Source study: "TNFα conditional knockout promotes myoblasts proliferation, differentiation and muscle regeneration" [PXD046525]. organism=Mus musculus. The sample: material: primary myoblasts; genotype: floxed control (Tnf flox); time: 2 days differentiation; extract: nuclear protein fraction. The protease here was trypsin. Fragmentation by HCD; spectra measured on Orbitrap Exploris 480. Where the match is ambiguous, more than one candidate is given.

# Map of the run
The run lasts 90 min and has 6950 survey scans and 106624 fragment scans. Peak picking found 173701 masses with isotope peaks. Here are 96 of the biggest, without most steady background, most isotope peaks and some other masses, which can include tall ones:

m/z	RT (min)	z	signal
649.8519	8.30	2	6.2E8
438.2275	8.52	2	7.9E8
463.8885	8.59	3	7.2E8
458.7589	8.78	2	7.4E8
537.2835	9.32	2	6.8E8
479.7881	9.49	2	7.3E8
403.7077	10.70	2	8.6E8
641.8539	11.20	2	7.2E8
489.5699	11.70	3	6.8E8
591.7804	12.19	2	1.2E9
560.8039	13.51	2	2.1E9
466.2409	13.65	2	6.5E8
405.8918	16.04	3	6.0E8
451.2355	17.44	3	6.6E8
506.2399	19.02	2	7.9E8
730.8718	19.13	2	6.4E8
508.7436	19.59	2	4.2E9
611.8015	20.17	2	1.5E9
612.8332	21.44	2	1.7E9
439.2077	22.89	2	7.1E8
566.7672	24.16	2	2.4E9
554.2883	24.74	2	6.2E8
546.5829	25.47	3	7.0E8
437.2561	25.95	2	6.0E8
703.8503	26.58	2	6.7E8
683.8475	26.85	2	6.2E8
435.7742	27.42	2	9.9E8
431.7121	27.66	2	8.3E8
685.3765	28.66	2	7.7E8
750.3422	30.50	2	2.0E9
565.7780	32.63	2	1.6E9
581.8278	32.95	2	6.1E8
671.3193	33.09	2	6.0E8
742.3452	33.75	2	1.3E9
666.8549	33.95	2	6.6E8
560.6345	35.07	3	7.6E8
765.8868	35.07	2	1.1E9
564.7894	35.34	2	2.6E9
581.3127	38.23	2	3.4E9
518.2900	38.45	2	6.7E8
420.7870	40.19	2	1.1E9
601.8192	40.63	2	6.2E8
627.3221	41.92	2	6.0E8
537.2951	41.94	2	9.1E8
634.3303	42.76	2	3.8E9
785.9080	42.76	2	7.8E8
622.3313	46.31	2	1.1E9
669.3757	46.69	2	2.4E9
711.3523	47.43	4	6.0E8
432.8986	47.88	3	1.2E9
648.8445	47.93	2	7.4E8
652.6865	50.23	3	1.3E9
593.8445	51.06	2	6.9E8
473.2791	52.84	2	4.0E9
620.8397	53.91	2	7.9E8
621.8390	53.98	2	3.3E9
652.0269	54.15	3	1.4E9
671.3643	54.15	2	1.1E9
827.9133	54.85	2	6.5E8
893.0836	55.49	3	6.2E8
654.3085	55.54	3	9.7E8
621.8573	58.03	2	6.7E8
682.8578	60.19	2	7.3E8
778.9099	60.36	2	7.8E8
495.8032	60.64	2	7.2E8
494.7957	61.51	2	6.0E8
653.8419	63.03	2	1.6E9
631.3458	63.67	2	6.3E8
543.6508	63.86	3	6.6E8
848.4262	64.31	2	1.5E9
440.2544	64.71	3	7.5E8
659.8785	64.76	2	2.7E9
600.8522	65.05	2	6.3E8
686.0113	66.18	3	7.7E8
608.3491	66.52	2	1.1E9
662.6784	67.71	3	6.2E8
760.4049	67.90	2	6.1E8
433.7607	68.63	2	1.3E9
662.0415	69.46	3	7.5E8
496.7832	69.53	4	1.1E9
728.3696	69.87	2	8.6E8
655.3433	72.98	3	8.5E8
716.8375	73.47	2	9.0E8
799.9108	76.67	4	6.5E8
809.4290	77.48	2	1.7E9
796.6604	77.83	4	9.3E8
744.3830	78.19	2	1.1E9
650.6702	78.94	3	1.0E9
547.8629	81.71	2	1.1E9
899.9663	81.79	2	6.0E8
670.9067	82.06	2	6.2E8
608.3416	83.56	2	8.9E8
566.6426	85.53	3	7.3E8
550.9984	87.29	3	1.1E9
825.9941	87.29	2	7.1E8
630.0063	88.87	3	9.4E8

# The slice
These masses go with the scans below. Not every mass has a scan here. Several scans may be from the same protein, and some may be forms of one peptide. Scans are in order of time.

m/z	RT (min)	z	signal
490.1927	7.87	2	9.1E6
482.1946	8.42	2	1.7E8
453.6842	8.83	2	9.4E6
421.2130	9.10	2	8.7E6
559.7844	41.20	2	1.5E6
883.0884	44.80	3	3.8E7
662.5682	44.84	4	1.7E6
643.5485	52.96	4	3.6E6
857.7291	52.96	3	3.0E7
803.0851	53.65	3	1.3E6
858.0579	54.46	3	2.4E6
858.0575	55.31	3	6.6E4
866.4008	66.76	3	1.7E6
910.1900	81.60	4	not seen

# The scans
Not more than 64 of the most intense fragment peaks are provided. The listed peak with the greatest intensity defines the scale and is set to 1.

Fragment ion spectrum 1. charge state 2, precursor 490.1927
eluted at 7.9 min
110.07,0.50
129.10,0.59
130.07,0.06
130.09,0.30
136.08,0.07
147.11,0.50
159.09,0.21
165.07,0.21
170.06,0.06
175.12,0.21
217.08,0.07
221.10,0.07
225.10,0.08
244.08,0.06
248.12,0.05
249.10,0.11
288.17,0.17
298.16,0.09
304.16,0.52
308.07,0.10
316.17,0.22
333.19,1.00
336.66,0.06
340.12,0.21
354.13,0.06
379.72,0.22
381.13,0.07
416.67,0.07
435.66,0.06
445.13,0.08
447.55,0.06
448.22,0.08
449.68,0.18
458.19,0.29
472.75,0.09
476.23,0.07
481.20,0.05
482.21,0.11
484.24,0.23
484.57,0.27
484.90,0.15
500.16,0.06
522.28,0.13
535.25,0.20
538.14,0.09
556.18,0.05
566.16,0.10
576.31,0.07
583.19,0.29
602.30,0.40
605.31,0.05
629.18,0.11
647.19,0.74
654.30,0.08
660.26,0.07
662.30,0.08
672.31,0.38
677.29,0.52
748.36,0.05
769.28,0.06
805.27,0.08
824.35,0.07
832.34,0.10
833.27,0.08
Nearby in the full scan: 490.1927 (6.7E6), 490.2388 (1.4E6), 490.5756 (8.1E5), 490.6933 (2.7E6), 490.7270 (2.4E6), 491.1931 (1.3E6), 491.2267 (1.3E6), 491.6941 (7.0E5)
Possible sequences:
- M[Oxidation]C[Carbamidomethyl]HSDWK (prob. 0.99)
Fragment ions: y2 at 333.19 | b5 at 647.19 | y1-H2O at 129.10 | imm. H at 110.07 | y1 at 147.11 | y5 at 672.31 | y1-NH3 at 130.09 | b5-CH4SO at 583.19 | parent-CH4SO²⁺ at 458.19 | y2-NH3 at 316.17 | imm. W at 159.09 | internal HSD at 340.12 | y4 at 535.25 | b5-H2O at 629.18 | b2 at 308.07 | y6 at 832.34 | b6 at 833.27 | y5-H2O at 654.30 | b3 at 445.13 | y3 at 448.22 | internal HS at 225.10 | b3-CH4SO at 381.13 | y6²⁺ at 416.67 | y5²⁺ at 336.66 | internal C[Carbamidomethyl]HSD at 500.16 | b2-CH4SO at 244.08

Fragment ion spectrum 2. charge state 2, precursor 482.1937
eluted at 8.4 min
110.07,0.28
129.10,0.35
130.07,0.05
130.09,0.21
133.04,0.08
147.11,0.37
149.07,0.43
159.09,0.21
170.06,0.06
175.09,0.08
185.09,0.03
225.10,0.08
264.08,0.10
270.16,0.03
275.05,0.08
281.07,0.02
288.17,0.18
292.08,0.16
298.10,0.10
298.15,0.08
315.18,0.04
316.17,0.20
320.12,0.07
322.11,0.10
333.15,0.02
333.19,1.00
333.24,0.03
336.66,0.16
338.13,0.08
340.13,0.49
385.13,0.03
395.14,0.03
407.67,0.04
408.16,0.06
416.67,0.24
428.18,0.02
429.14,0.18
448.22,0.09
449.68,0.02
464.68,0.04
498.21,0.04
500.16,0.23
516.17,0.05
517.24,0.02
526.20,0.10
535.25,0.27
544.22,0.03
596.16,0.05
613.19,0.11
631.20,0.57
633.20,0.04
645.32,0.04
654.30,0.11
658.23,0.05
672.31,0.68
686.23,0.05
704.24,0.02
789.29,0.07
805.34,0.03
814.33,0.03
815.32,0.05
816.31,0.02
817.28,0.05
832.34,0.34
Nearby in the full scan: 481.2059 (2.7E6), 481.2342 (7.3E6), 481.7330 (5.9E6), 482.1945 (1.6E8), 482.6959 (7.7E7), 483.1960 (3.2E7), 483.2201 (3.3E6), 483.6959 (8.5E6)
Against scan 1, this peptide measures about 16.00 Da lighter. Shared peaks include scan 1's y1, y2, y3, y4, y5, y5²⁺, y6 and y6²⁺. Shifted by that mass: scan 1's b2 to 292.08, b3 to 429.14, b5 to 631.20, b6 to 817.28.
Possible sequences:
- MC[Carbamidomethyl]HSDWK (prob. 0.99)
Fragment ions: y2 at 333.19 | y5 at 672.31 | b5 at 631.20 | internal HSD at 340.13 | y1 at 147.11 | y1-H2O at 129.10 | y6 at 832.34 | imm. H at 110.07 | y4 at 535.25 | y6²⁺ at 416.67 | internal C[Carbamidomethyl]HSD at 500.16 | y1-NH3 at 130.09 | imm. W at 159.09 | y2-NH3 at 316.17 | b3 at 429.14 | y5²⁺ at 336.66 | b2 at 292.08 | b5-H2O at 613.19 | y5-H2O at 654.30 | internal C[Carbamidomethyl]H at 298.10 | a2 at 264.08 | internal HSD-H2O at 322.11 | internal HSDW at 526.20 | y3 at 448.22 | internal HS at 225.10 | imm. C(cam) at 133.04 | a6 at 789.29 | y6-NH3²⁺ at 408.16 | b4 at 516.17 | b6 at 817.28 | y6-NH3 at 815.32 | y6-H2O²⁺ at 407.67 | y2-H2O at 315.18 | internal C[Carbamidomethyl]HS at 385.13 | y6-H2O at 814.33 | y4-H2O at 517.24

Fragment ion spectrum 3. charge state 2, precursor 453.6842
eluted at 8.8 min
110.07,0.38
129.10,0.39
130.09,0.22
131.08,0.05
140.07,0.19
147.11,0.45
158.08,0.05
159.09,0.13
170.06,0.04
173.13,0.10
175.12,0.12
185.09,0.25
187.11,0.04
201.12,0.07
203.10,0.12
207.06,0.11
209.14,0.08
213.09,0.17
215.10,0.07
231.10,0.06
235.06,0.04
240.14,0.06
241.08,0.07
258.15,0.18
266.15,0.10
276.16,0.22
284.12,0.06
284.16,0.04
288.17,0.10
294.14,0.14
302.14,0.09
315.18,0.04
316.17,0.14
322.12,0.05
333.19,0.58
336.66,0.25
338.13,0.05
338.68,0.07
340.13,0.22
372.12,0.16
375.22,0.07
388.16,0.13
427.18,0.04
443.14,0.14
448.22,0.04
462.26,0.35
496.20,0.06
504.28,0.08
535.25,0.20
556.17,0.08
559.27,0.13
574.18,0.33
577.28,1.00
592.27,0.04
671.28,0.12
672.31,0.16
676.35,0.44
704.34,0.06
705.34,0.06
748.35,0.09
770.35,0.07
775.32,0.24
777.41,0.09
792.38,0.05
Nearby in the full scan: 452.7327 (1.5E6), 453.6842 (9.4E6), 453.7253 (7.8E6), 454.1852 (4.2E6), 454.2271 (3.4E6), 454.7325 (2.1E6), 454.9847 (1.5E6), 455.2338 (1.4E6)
Compared with scan 2, this peptide measures about 57.02 Da lighter. Recurring here: scan 2's y1, y2, y3, y4, y5 and y5²⁺. Moved by the same mass, divided by the ion's charge: that scan's b2 to 235.06, b3 to 372.12, b5 to 574.18, y6 to 775.32, y6²⁺ to 388.16.
Possible sequences:
- MCHSDWK (prob. 0.99)
Fragment ions: y2 at 333.19 | y1 at 147.11 | y1-H2O at 129.10 | imm. H at 110.07 | b5 at 574.18 | y5²⁺ at 336.66 | y6 at 775.32 | internal HSD at 340.13 | y1-NH3 at 130.09 | y4 at 535.25 | b3 at 372.12 | y5 at 672.31 | internal CHSD at 443.14 | y2-NH3 at 316.17 | y6²⁺ at 388.16 | imm. W at 159.09 | a2 at 207.06 | b5-H2O at 556.17 | internal HSD-H2O at 322.12 | y3 at 448.22 | b2 at 235.06 | y2-H2O at 315.18

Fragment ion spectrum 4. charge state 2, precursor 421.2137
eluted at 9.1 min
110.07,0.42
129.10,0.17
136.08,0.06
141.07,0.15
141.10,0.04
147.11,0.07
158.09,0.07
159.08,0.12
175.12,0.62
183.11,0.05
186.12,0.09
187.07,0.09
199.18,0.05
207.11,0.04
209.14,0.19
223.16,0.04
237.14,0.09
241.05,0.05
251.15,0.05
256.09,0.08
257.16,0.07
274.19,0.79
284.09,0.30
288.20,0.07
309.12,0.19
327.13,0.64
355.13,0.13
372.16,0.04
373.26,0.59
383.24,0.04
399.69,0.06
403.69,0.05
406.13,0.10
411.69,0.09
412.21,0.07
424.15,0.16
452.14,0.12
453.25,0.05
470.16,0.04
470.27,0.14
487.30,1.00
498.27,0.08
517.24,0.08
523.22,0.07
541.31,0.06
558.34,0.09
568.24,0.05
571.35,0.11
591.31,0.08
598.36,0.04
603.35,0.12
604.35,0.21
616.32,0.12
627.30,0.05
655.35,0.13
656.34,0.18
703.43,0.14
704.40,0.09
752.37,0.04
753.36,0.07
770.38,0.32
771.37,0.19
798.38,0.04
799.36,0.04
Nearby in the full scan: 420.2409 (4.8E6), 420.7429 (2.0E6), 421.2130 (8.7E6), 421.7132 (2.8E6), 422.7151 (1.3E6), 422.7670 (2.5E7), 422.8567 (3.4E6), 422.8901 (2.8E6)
Possible sequences:
- ADD[Dehydrated]ANVVR (prob. 0.90)
Fragment ions: y4 at 487.30 | y2 at 274.19 | a4 at 327.13 | y1 at 175.12 | y3 at 373.26 | y7 at 770.38 | b3 at 284.09 | y4-NH3 at 470.27 | b4 at 355.13 | y6 at 655.35 | b5-NH3 at 452.14 | a2 at 159.08 | y5 at 558.34 | b2 at 187.07 | a3 at 256.09 | parent-H2O²⁺ at 412.21 | y7-NH3 at 753.36 | y2-NH3 at 257.16 | y1-NH3 at 158.09 | y5-NH3 at 541.31 | b6 at 568.24 | y7-H2O at 752.37

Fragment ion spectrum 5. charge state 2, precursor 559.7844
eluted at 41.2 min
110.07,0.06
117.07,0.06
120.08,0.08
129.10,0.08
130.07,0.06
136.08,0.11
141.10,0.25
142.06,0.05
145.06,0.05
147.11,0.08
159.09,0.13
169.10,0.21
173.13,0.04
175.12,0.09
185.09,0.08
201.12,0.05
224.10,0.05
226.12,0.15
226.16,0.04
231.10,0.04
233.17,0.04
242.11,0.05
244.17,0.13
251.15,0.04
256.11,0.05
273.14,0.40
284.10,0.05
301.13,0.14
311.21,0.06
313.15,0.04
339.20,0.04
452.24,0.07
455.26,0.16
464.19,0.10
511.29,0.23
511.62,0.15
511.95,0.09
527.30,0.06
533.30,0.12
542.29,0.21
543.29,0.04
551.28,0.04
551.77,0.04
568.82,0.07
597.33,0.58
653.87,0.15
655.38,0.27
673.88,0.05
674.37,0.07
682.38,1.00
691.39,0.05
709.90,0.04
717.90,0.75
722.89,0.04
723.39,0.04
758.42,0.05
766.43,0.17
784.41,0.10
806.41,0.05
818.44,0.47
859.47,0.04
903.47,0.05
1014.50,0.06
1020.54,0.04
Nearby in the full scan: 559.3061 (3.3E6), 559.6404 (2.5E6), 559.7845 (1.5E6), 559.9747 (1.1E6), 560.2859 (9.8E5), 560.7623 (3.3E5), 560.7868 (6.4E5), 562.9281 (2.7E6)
Possible sequences:
- NWYISPNPK (prob. 0.99)
Fragment ions: y7 at 818.44 | a2 at 273.14 | y6 at 655.38 | y5 at 542.29 | y4 at 455.26 | b2 at 301.13 | imm. W at 159.09 | y2 at 244.17 | imm. Y at 136.08 | b3 at 464.19 | y1 at 147.11 | y1-H2O at 129.10 | b2-NH3 at 284.10 | y2-H2O at 226.16

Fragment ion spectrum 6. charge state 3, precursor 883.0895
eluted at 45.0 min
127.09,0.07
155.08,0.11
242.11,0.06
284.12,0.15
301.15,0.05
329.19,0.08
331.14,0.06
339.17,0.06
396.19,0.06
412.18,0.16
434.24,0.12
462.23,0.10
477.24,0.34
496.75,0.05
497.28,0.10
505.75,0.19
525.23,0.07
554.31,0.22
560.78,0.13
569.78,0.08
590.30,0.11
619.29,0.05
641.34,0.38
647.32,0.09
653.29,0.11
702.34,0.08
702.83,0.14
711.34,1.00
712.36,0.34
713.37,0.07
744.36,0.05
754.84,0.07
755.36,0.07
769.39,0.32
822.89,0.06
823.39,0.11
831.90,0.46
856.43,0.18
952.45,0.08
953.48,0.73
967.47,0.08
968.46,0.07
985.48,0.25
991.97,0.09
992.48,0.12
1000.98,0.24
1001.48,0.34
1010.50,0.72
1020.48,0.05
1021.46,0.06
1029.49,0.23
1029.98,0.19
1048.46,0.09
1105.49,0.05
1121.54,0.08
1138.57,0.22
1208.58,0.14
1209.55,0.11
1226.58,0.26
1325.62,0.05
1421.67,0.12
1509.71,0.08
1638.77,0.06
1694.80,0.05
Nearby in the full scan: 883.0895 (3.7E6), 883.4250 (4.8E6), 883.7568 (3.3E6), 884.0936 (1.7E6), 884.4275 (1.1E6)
Possible sequences:
- GFSGLQGPPGSPGSPGEQGPSGASGPAGPR (prob. 0.99)
Fragment ions: y16²⁺ at 711.34 | y11 at 953.48 | y12 at 1010.50 | y19²⁺ at 831.90 | y7 at 641.34 | y23²⁺+i at 1001.48 | y11²⁺ at 477.24 | y9 at 769.39 | b14 at 1226.58 | b11 at 985.48 | y23²⁺ at 1000.98 | y24²⁺ at 1029.49 | y6 at 554.31 | y13 at 1138.57 | y12²⁺ at 505.75 | y10 at 856.43 | internal PGEQ at 412.18 | internal PGE at 284.12 | y16-NH3²⁺ at 702.83 | b14-H2O at 1208.58 | y13-H2O²⁺ at 560.78 | y16 at 1421.67 | a5 at 434.24 | y23-H2O²⁺+i at 992.48 | y19-NH3²⁺ at 823.39 | b14-NH3 at 1209.55 | internal GP at 155.08 | b6 at 590.30 | y5 at 497.28 | b5 at 462.23 | y23-H2O²⁺ at 991.97 | b7 at 647.32 | y13²⁺ at 569.78 | b11-H2O at 967.47 | y16-H2O²⁺ at 702.34 | b13-H2O at 1121.54 | y3 at 329.19 | y22²⁺ at 952.45 | b17 at 1509.71 | internal PGSPGE at 525.23 | internal GP-CO at 127.09 | b11-NH3 at 968.46 | internal PPGS at 339.17 | internal PGS at 242.11 | internal PGSPG at 396.19 | y19-H2O²⁺ at 822.89 | b4-H2O at 331.14 | b8 at 744.36 | y24-H2O²⁺ at 1020.48 | y12-H2O²⁺ at 496.75

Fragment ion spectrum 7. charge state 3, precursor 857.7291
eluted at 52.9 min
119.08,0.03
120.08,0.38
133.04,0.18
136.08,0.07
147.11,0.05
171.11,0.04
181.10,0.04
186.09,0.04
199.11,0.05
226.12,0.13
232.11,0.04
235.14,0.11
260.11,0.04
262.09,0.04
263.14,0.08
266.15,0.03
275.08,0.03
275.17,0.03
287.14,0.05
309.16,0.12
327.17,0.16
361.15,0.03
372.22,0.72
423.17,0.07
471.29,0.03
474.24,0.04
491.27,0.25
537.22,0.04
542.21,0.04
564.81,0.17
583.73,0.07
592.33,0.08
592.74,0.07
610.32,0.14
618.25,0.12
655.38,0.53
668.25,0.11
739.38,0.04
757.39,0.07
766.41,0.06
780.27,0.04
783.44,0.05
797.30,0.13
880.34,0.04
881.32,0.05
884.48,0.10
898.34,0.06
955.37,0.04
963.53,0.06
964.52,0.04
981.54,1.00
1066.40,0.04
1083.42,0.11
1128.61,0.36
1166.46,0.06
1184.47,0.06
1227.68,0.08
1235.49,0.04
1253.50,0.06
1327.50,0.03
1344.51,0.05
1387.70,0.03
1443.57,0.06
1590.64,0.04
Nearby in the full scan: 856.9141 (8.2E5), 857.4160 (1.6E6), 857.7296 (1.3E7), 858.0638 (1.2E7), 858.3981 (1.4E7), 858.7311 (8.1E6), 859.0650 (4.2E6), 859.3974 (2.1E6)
Possible sequences:
- VYC[Carbamidomethyl]NMETGQTC[Carbamidomethyl]VFPTQPSVPQK (prob. 0.99)
Fragment ions: y9 at 981.54 | y3 at 372.22 | y6 at 655.38 | imm. F at 120.08 | y10 at 1128.61 | y9²⁺ at 491.27 | imm. C(cam) at 133.04 | y10²⁺ at 564.81 | internal PTQ at 327.17 | internal PTQPSV at 610.32 | internal QP at 226.12 | b6 at 797.30 | internal PTQ-H2O at 309.16 | a2 at 235.14 | b9 at 1083.42 | b5 at 668.25 | y8 at 884.48 | b2 at 263.14 | y11 at 1227.68 | imm. Y at 136.08 | b3 at 423.17 | b10-H2O at 1166.46 | y7-NH3 at 766.41 | b10 at 1184.47 | b7 at 898.34 | y9-H2O at 963.53 | b12 at 1443.57 | y7 at 783.44 | b7-NH3 at 881.32 | internal PT at 199.11 | b11 at 1344.51 | y1 at 147.11 | internal TGQ at 287.14 | b6-NH3 at 780.27 | internal GQ at 186.09 | internal PT-CO at 171.11 | b8 at 955.37 | internal TC[Carbamidomethyl] at 262.09 | b9-NH3 at 1066.40 | b13 at 1590.64 | internal C[Carbamidomethyl]V at 260.11 | internal FPTQ at 474.24 | b4 at 537.22 | internal C[Carbamidomethyl]V-CO at 232.11 | internal PT-H2O at 181.10 | b7-H2O at 880.34 | y12 at 1387.70 | internal TC[Carbamidomethyl]V at 361.15 | y4 at 471.29 | internal C[Carbamidomethyl]N at 275.08 | y2 at 275.17

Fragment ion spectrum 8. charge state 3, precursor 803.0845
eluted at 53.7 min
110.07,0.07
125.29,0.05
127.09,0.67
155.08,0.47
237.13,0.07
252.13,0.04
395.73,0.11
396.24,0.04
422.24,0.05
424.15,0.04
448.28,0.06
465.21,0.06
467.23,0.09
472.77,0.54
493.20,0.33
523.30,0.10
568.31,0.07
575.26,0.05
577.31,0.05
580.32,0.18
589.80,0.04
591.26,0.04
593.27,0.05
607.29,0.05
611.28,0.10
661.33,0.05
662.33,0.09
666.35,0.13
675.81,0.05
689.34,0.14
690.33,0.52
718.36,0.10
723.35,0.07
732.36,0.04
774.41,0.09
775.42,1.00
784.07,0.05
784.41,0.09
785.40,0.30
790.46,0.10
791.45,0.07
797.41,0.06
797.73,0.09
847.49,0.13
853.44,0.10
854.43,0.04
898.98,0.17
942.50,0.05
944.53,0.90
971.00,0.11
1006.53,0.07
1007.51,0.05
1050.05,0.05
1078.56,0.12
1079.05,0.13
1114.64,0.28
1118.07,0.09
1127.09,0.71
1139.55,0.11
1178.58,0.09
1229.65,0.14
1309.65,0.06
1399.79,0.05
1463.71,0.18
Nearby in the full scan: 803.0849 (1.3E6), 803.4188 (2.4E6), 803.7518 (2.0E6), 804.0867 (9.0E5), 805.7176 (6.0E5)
Possible sequences:
- GPPGSAGSPGKDGLN[Deamidated]GLPGPIGPPGPR (prob. 0.99)
Fragment ions: y10 at 944.53 | y25²⁺ at 1127.09 | a2 at 127.09 | y10²⁺ at 472.77 | b9-H2O at 690.33 | b2 at 155.08 | y12 at 1114.64 | b17 at 1463.71 | y6 at 580.32 | y19²⁺ at 898.98 | y13 at 1229.65 | y9 at 847.49 | y24²⁺ at 1078.56 | y8²⁺ at 395.73 | y21²⁺ at 971.00 | y8 at 790.46 | y5 at 523.30 | b8 at 611.28 | y25-H2O²⁺ at 1118.07 | b14 at 1178.58 | b6 at 467.23 | b17-H2O²⁺ at 723.35 | internal PGKDGL at 568.31 | y22²⁺ at 1006.53 | parent-NH3³⁺ at 797.41 | b8-H2O at 593.27 | y15 at 1399.79 | y20²⁺ at 942.50 | y23²⁺ at 1050.05 | internal PGPIG at 422.24 | b16²⁺ at 675.81 | b3 at 252.13 | b14²⁺ at 589.80 | b17²⁺ at 732.36

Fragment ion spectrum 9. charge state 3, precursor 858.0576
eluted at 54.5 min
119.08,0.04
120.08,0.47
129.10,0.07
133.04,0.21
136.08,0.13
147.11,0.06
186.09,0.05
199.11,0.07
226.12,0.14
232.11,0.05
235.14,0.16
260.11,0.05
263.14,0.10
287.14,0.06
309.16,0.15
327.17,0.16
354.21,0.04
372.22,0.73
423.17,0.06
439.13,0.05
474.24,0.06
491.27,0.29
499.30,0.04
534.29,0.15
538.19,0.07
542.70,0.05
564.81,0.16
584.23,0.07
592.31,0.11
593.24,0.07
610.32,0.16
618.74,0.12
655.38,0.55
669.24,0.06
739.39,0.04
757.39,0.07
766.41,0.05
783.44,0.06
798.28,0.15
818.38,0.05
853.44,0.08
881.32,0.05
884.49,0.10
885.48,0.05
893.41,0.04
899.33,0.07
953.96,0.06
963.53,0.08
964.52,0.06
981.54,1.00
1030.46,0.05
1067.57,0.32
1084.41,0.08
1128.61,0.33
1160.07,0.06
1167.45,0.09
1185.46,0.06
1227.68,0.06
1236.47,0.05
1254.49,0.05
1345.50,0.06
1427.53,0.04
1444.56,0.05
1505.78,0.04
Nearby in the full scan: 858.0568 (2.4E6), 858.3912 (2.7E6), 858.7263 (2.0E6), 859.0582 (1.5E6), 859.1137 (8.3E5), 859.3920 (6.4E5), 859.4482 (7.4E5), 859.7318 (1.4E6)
Relative to scan 7, the neutral mass is about 0.99 Da heavier. Shared peaks include scan 7's y3, y6, y7, y9, y9²⁺, y10, y10²⁺ and y11. Shifted by that mass: that scan's b4 to 538.19, b5 to 669.24, b6 to 798.28, b7 to 899.33, b9 to 1084.41.
Possible sequences:
- VYC[Carbamidomethyl]N[Deamidated]METGQTC[Carbamidomethyl]VFPTQPSVPQK (prob. 0.99)
Fragment ions: y9 at 981.54 | y3 at 372.22 | y6 at 655.38 | imm. F at 120.08 | y10 at 1128.61 | y9²⁺ at 491.27 | imm. C(cam) at 133.04 | internal PTQPSV at 610.32 | y10²⁺ at 564.81 | a2 at 235.14 | internal PTQ at 327.17 | b6 at 798.28 | internal PTQ-H2O at 309.16 | internal QP at 226.12 | imm. Y at 136.08 | b2 at 263.14 | b10-H2O at 1167.45 | y9-H2O at 963.53 | b9 at 1084.41 | b7 at 899.33 | b4 at 538.19 | internal PT at 199.11 | y1-H2O at 129.10 | y9-NH3 at 964.52 | b10 at 1185.46 | y1 at 147.11 | b5 at 669.24 | b3 at 423.17 | internal TGQ at 287.14 | internal FPTQ at 474.24 | y7 at 783.44 | y11 at 1227.68 | internal C[Carbamidomethyl]V at 260.11 | internal C[Carbamidomethyl]V-CO at 232.11 | b7-H2O at 881.32 | internal GQ at 186.09 | b12 at 1444.56 | y7-NH3 at 766.41 | internal YC[Carbamidomethyl]N[Deamidated] at 439.13 | y3-H2O at 354.21 | b12-NH3 at 1427.53

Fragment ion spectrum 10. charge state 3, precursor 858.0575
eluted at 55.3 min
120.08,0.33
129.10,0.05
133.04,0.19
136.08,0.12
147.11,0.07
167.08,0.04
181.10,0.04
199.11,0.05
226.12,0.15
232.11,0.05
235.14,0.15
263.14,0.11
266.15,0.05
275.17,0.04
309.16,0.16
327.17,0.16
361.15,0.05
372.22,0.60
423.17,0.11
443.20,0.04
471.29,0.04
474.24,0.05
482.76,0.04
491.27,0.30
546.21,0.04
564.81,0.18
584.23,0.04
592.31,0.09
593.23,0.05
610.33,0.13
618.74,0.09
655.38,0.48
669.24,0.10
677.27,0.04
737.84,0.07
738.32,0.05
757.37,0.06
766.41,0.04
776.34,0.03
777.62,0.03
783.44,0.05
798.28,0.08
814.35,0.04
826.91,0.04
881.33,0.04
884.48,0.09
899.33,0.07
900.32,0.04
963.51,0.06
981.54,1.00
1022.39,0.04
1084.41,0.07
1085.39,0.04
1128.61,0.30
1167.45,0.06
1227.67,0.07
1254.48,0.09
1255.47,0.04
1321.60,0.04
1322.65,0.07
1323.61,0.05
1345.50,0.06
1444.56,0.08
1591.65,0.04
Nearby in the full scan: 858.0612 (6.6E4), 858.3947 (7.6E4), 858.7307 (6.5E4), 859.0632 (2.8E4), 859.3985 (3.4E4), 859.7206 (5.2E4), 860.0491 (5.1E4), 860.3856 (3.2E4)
The same precursor as scan 9. Recurring here: scan 9's y3, y6, y7, y9, y9²⁺, y10, y10²⁺ and y11.
Possible sequences:
- VYC[Carbamidomethyl]N[Deamidated]METGQTC[Carbamidomethyl]VFPTQPSVPQK (prob. 0.95)
Fragment ions: y9 at 981.54 | y3 at 372.22 | y6 at 655.38 | imm. F at 120.08 | y10 at 1128.61 | y9²⁺ at 491.27 | imm. C(cam) at 133.04 | y10²⁺ at 564.81 | internal PTQ at 327.17 | internal PTQ-H2O at 309.16 | internal QP at 226.12 | a2 at 235.14 | internal PTQPSV at 610.33 | imm. Y at 136.08 | b2 at 263.14 | b3 at 423.17 | b5 at 669.24 | y8 at 884.48 | b12 at 1444.56 | b6 at 798.28 | b9 at 1084.41 | b7 at 899.33 | y11 at 1227.67 | y1 at 147.11 | b10-H2O at 1167.45 | b11 at 1345.50 | internal PT at 199.11 | y7 at 783.44 | internal FPTQ at 474.24 | internal TC[Carbamidomethyl]V at 361.15 | y1-H2O at 129.10 | y9-NH3²⁺ at 482.76 | y7-NH3 at 766.41 | internal PT-H2O at 181.10 | b13 at 1591.65 | y4 at 471.29 | y2 at 275.17 | b7-H2O at 881.33

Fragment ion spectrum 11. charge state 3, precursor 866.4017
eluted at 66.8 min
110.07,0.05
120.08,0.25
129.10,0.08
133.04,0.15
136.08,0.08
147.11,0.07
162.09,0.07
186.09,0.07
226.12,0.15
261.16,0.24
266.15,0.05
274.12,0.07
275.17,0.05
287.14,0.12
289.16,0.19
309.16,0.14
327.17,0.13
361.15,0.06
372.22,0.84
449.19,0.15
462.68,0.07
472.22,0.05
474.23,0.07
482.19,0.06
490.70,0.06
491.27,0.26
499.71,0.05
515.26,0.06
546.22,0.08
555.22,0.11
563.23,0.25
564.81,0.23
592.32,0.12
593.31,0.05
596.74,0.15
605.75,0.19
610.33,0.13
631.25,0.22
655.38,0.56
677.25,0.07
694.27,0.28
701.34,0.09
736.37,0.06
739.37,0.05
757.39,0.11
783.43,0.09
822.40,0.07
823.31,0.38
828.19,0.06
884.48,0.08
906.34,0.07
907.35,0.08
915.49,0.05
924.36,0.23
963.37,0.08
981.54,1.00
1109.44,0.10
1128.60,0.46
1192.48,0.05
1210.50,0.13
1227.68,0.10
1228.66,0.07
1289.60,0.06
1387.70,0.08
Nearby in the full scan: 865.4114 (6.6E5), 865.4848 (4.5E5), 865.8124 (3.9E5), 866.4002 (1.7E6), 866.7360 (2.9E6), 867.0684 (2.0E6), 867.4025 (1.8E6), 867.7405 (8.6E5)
Compared with scan 7, this peptide measures about 26.02 Da heavier. Recurring here: scan 7's y7, y8, y9, y9²⁺, y10, y10²⁺, y11 and y12. Shifted by that mass: that scan's b2 to 289.16, b3 to 449.19, b4 to 563.23, b5 to 694.27, b6 to 823.31.
Possible sequences:
- [Delta:H(2)C(2)]-VYC[Carbamidomethyl]NMETGQTC[Carbamidomethyl]VFPTQPSVPQK (prob. 0.85)
Fragment ions: y9 at 981.54 | y3 at 372.22 | y6 at 655.38 | y10 at 1128.60 | b6 at 823.31 | b5 at 694.27 | y9²⁺ at 491.27 | b4 at 563.23 | imm. F at 120.08 | a2 at 261.16 | b7 at 924.36 | y10²⁺ at 564.81 | b2 at 289.16 | b3 at 449.19 | internal QP at 226.12 | imm. C(cam) at 133.04 | internal PTQ-H2O at 309.16 | b10 at 1210.50 | internal PTQ at 327.17 | internal TGQ at 287.14 | y11 at 1227.68 | b9 at 1109.44 | y7 at 783.43 | y8 at 884.48 | y12 at 1387.70 | y1-H2O at 129.10 | imm. Y at 136.08 | b8-H2O at 963.37 | internal GQ at 186.09 | y1 at 147.11 | internal FPTQ at 474.23 | b5-NH3 at 677.25 | b7-H2O at 906.34 | y13-NH3²⁺ at 736.37 | internal TC[Carbamidomethyl]V at 361.15 | b10-H2O at 1192.48 | y2 at 275.17

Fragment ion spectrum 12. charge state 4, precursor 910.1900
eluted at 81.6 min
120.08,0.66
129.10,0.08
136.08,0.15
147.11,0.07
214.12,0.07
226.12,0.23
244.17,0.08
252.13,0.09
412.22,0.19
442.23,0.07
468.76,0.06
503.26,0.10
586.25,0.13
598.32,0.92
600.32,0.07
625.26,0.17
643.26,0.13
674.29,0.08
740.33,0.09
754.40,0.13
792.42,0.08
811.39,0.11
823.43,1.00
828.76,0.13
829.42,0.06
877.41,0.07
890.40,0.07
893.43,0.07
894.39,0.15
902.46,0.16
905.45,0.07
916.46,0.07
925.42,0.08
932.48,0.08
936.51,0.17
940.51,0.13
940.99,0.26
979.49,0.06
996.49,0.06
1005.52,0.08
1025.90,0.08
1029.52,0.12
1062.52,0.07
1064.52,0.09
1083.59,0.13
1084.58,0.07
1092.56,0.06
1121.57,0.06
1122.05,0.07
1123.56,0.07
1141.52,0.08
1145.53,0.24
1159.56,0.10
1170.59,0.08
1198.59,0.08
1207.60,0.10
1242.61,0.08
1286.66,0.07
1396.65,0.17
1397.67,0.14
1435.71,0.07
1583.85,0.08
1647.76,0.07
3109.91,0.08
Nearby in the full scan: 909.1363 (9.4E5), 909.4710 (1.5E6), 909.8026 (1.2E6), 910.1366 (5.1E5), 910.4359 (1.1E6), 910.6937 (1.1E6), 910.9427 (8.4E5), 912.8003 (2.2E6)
Possible sequences:
- TGDSGPAGPPGPPGPPGPPGPPSGGYDFSFLPQPPQEK (prob. 0.90)
Fragment ions: y7 at 823.43 | y5 at 598.32 | imm. F at 120.08 | b14 at 1145.53 | internal PQ at 226.12 | y7²⁺ at 412.22 | b8-H2O at 625.26 | b17 at 1396.65 | y8 at 936.51 | imm. Y at 136.08 | b11 at 894.39 | b8 at 643.26 | b7 at 586.25 | y9 at 1083.59 | internal PPGPPG at 503.26 | b9 at 740.33 | y20-NH3²⁺ at 1064.52 | internal GPP at 252.13 | y1-H2O at 129.10 | y10 at 1170.59 | y22-NH3²⁺ at 1141.52 | y23²⁺ at 1198.59 | y16-NH3²⁺ at 890.40 | y1 at 147.11 | b20 at 1647.76 | y21²⁺ at 1121.57 | y8²⁺ at 468.76

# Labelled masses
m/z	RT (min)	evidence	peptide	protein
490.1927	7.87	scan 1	M[Oxidation]C[Carbamidomethyl]HSDWK	Col1a1
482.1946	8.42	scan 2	MC[Carbamidomethyl]HSDWK	Col1a1
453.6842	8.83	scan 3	MCHSDWK	Col1a1
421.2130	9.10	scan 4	ADD[Dehydrated]ANVVR	Col1a1
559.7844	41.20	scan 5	NWYISPNPK	Col1a1
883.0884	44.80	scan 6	GFSGLQGPPGSPGSPGEQGPSGASGPAGPR	Col1a1
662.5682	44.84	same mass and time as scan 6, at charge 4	GFSGLQGPPGSPGSPGEQGPSGASGPAGPR	Col1a1
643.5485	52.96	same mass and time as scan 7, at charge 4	VYC[Carbamidomethyl]NMETGQTC[Carbamidomethyl]VFPTQPSVPQK	Col1a1
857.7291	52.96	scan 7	VYC[Carbamidomethyl]NMETGQTC[Carbamidomethyl]VFPTQPSVPQK	Col1a1
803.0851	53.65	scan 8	GPPGSAGSPGKDGLN[Deamidated]GLPGPIGPPGPR	Col1a1
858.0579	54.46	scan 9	VYC[Carbamidomethyl]N[Deamidated]METGQTC[Carbamidomethyl]VFPTQPSVPQK	Col1a1
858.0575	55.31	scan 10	VYC[Carbamidomethyl]N[Deamidated]METGQTC[Carbamidomethyl]VFPTQPSVPQK	Col1a1
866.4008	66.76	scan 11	[Delta:H(2)C(2)]-VYC[Carbamidomethyl]NMETGQTC[Carbamidomethyl]VFPTQPSVPQK	Col1a1
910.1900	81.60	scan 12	TGDSGPAGPPGPPGPPGPPGPPSGGYDFSFLPQPPQEK	Col1a1

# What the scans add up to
- Scans 1, 2, 3, 4, 5, 6, 7, 8, 9, 10, 11 and 12: 7 peptides of Collagen alpha-1(I) chain (Col1a1, P11087). These scans cover residues 1101-1157, 1160-1197, 1207-1214, 1253-1259 and 1278-1308 of its 1453 residues.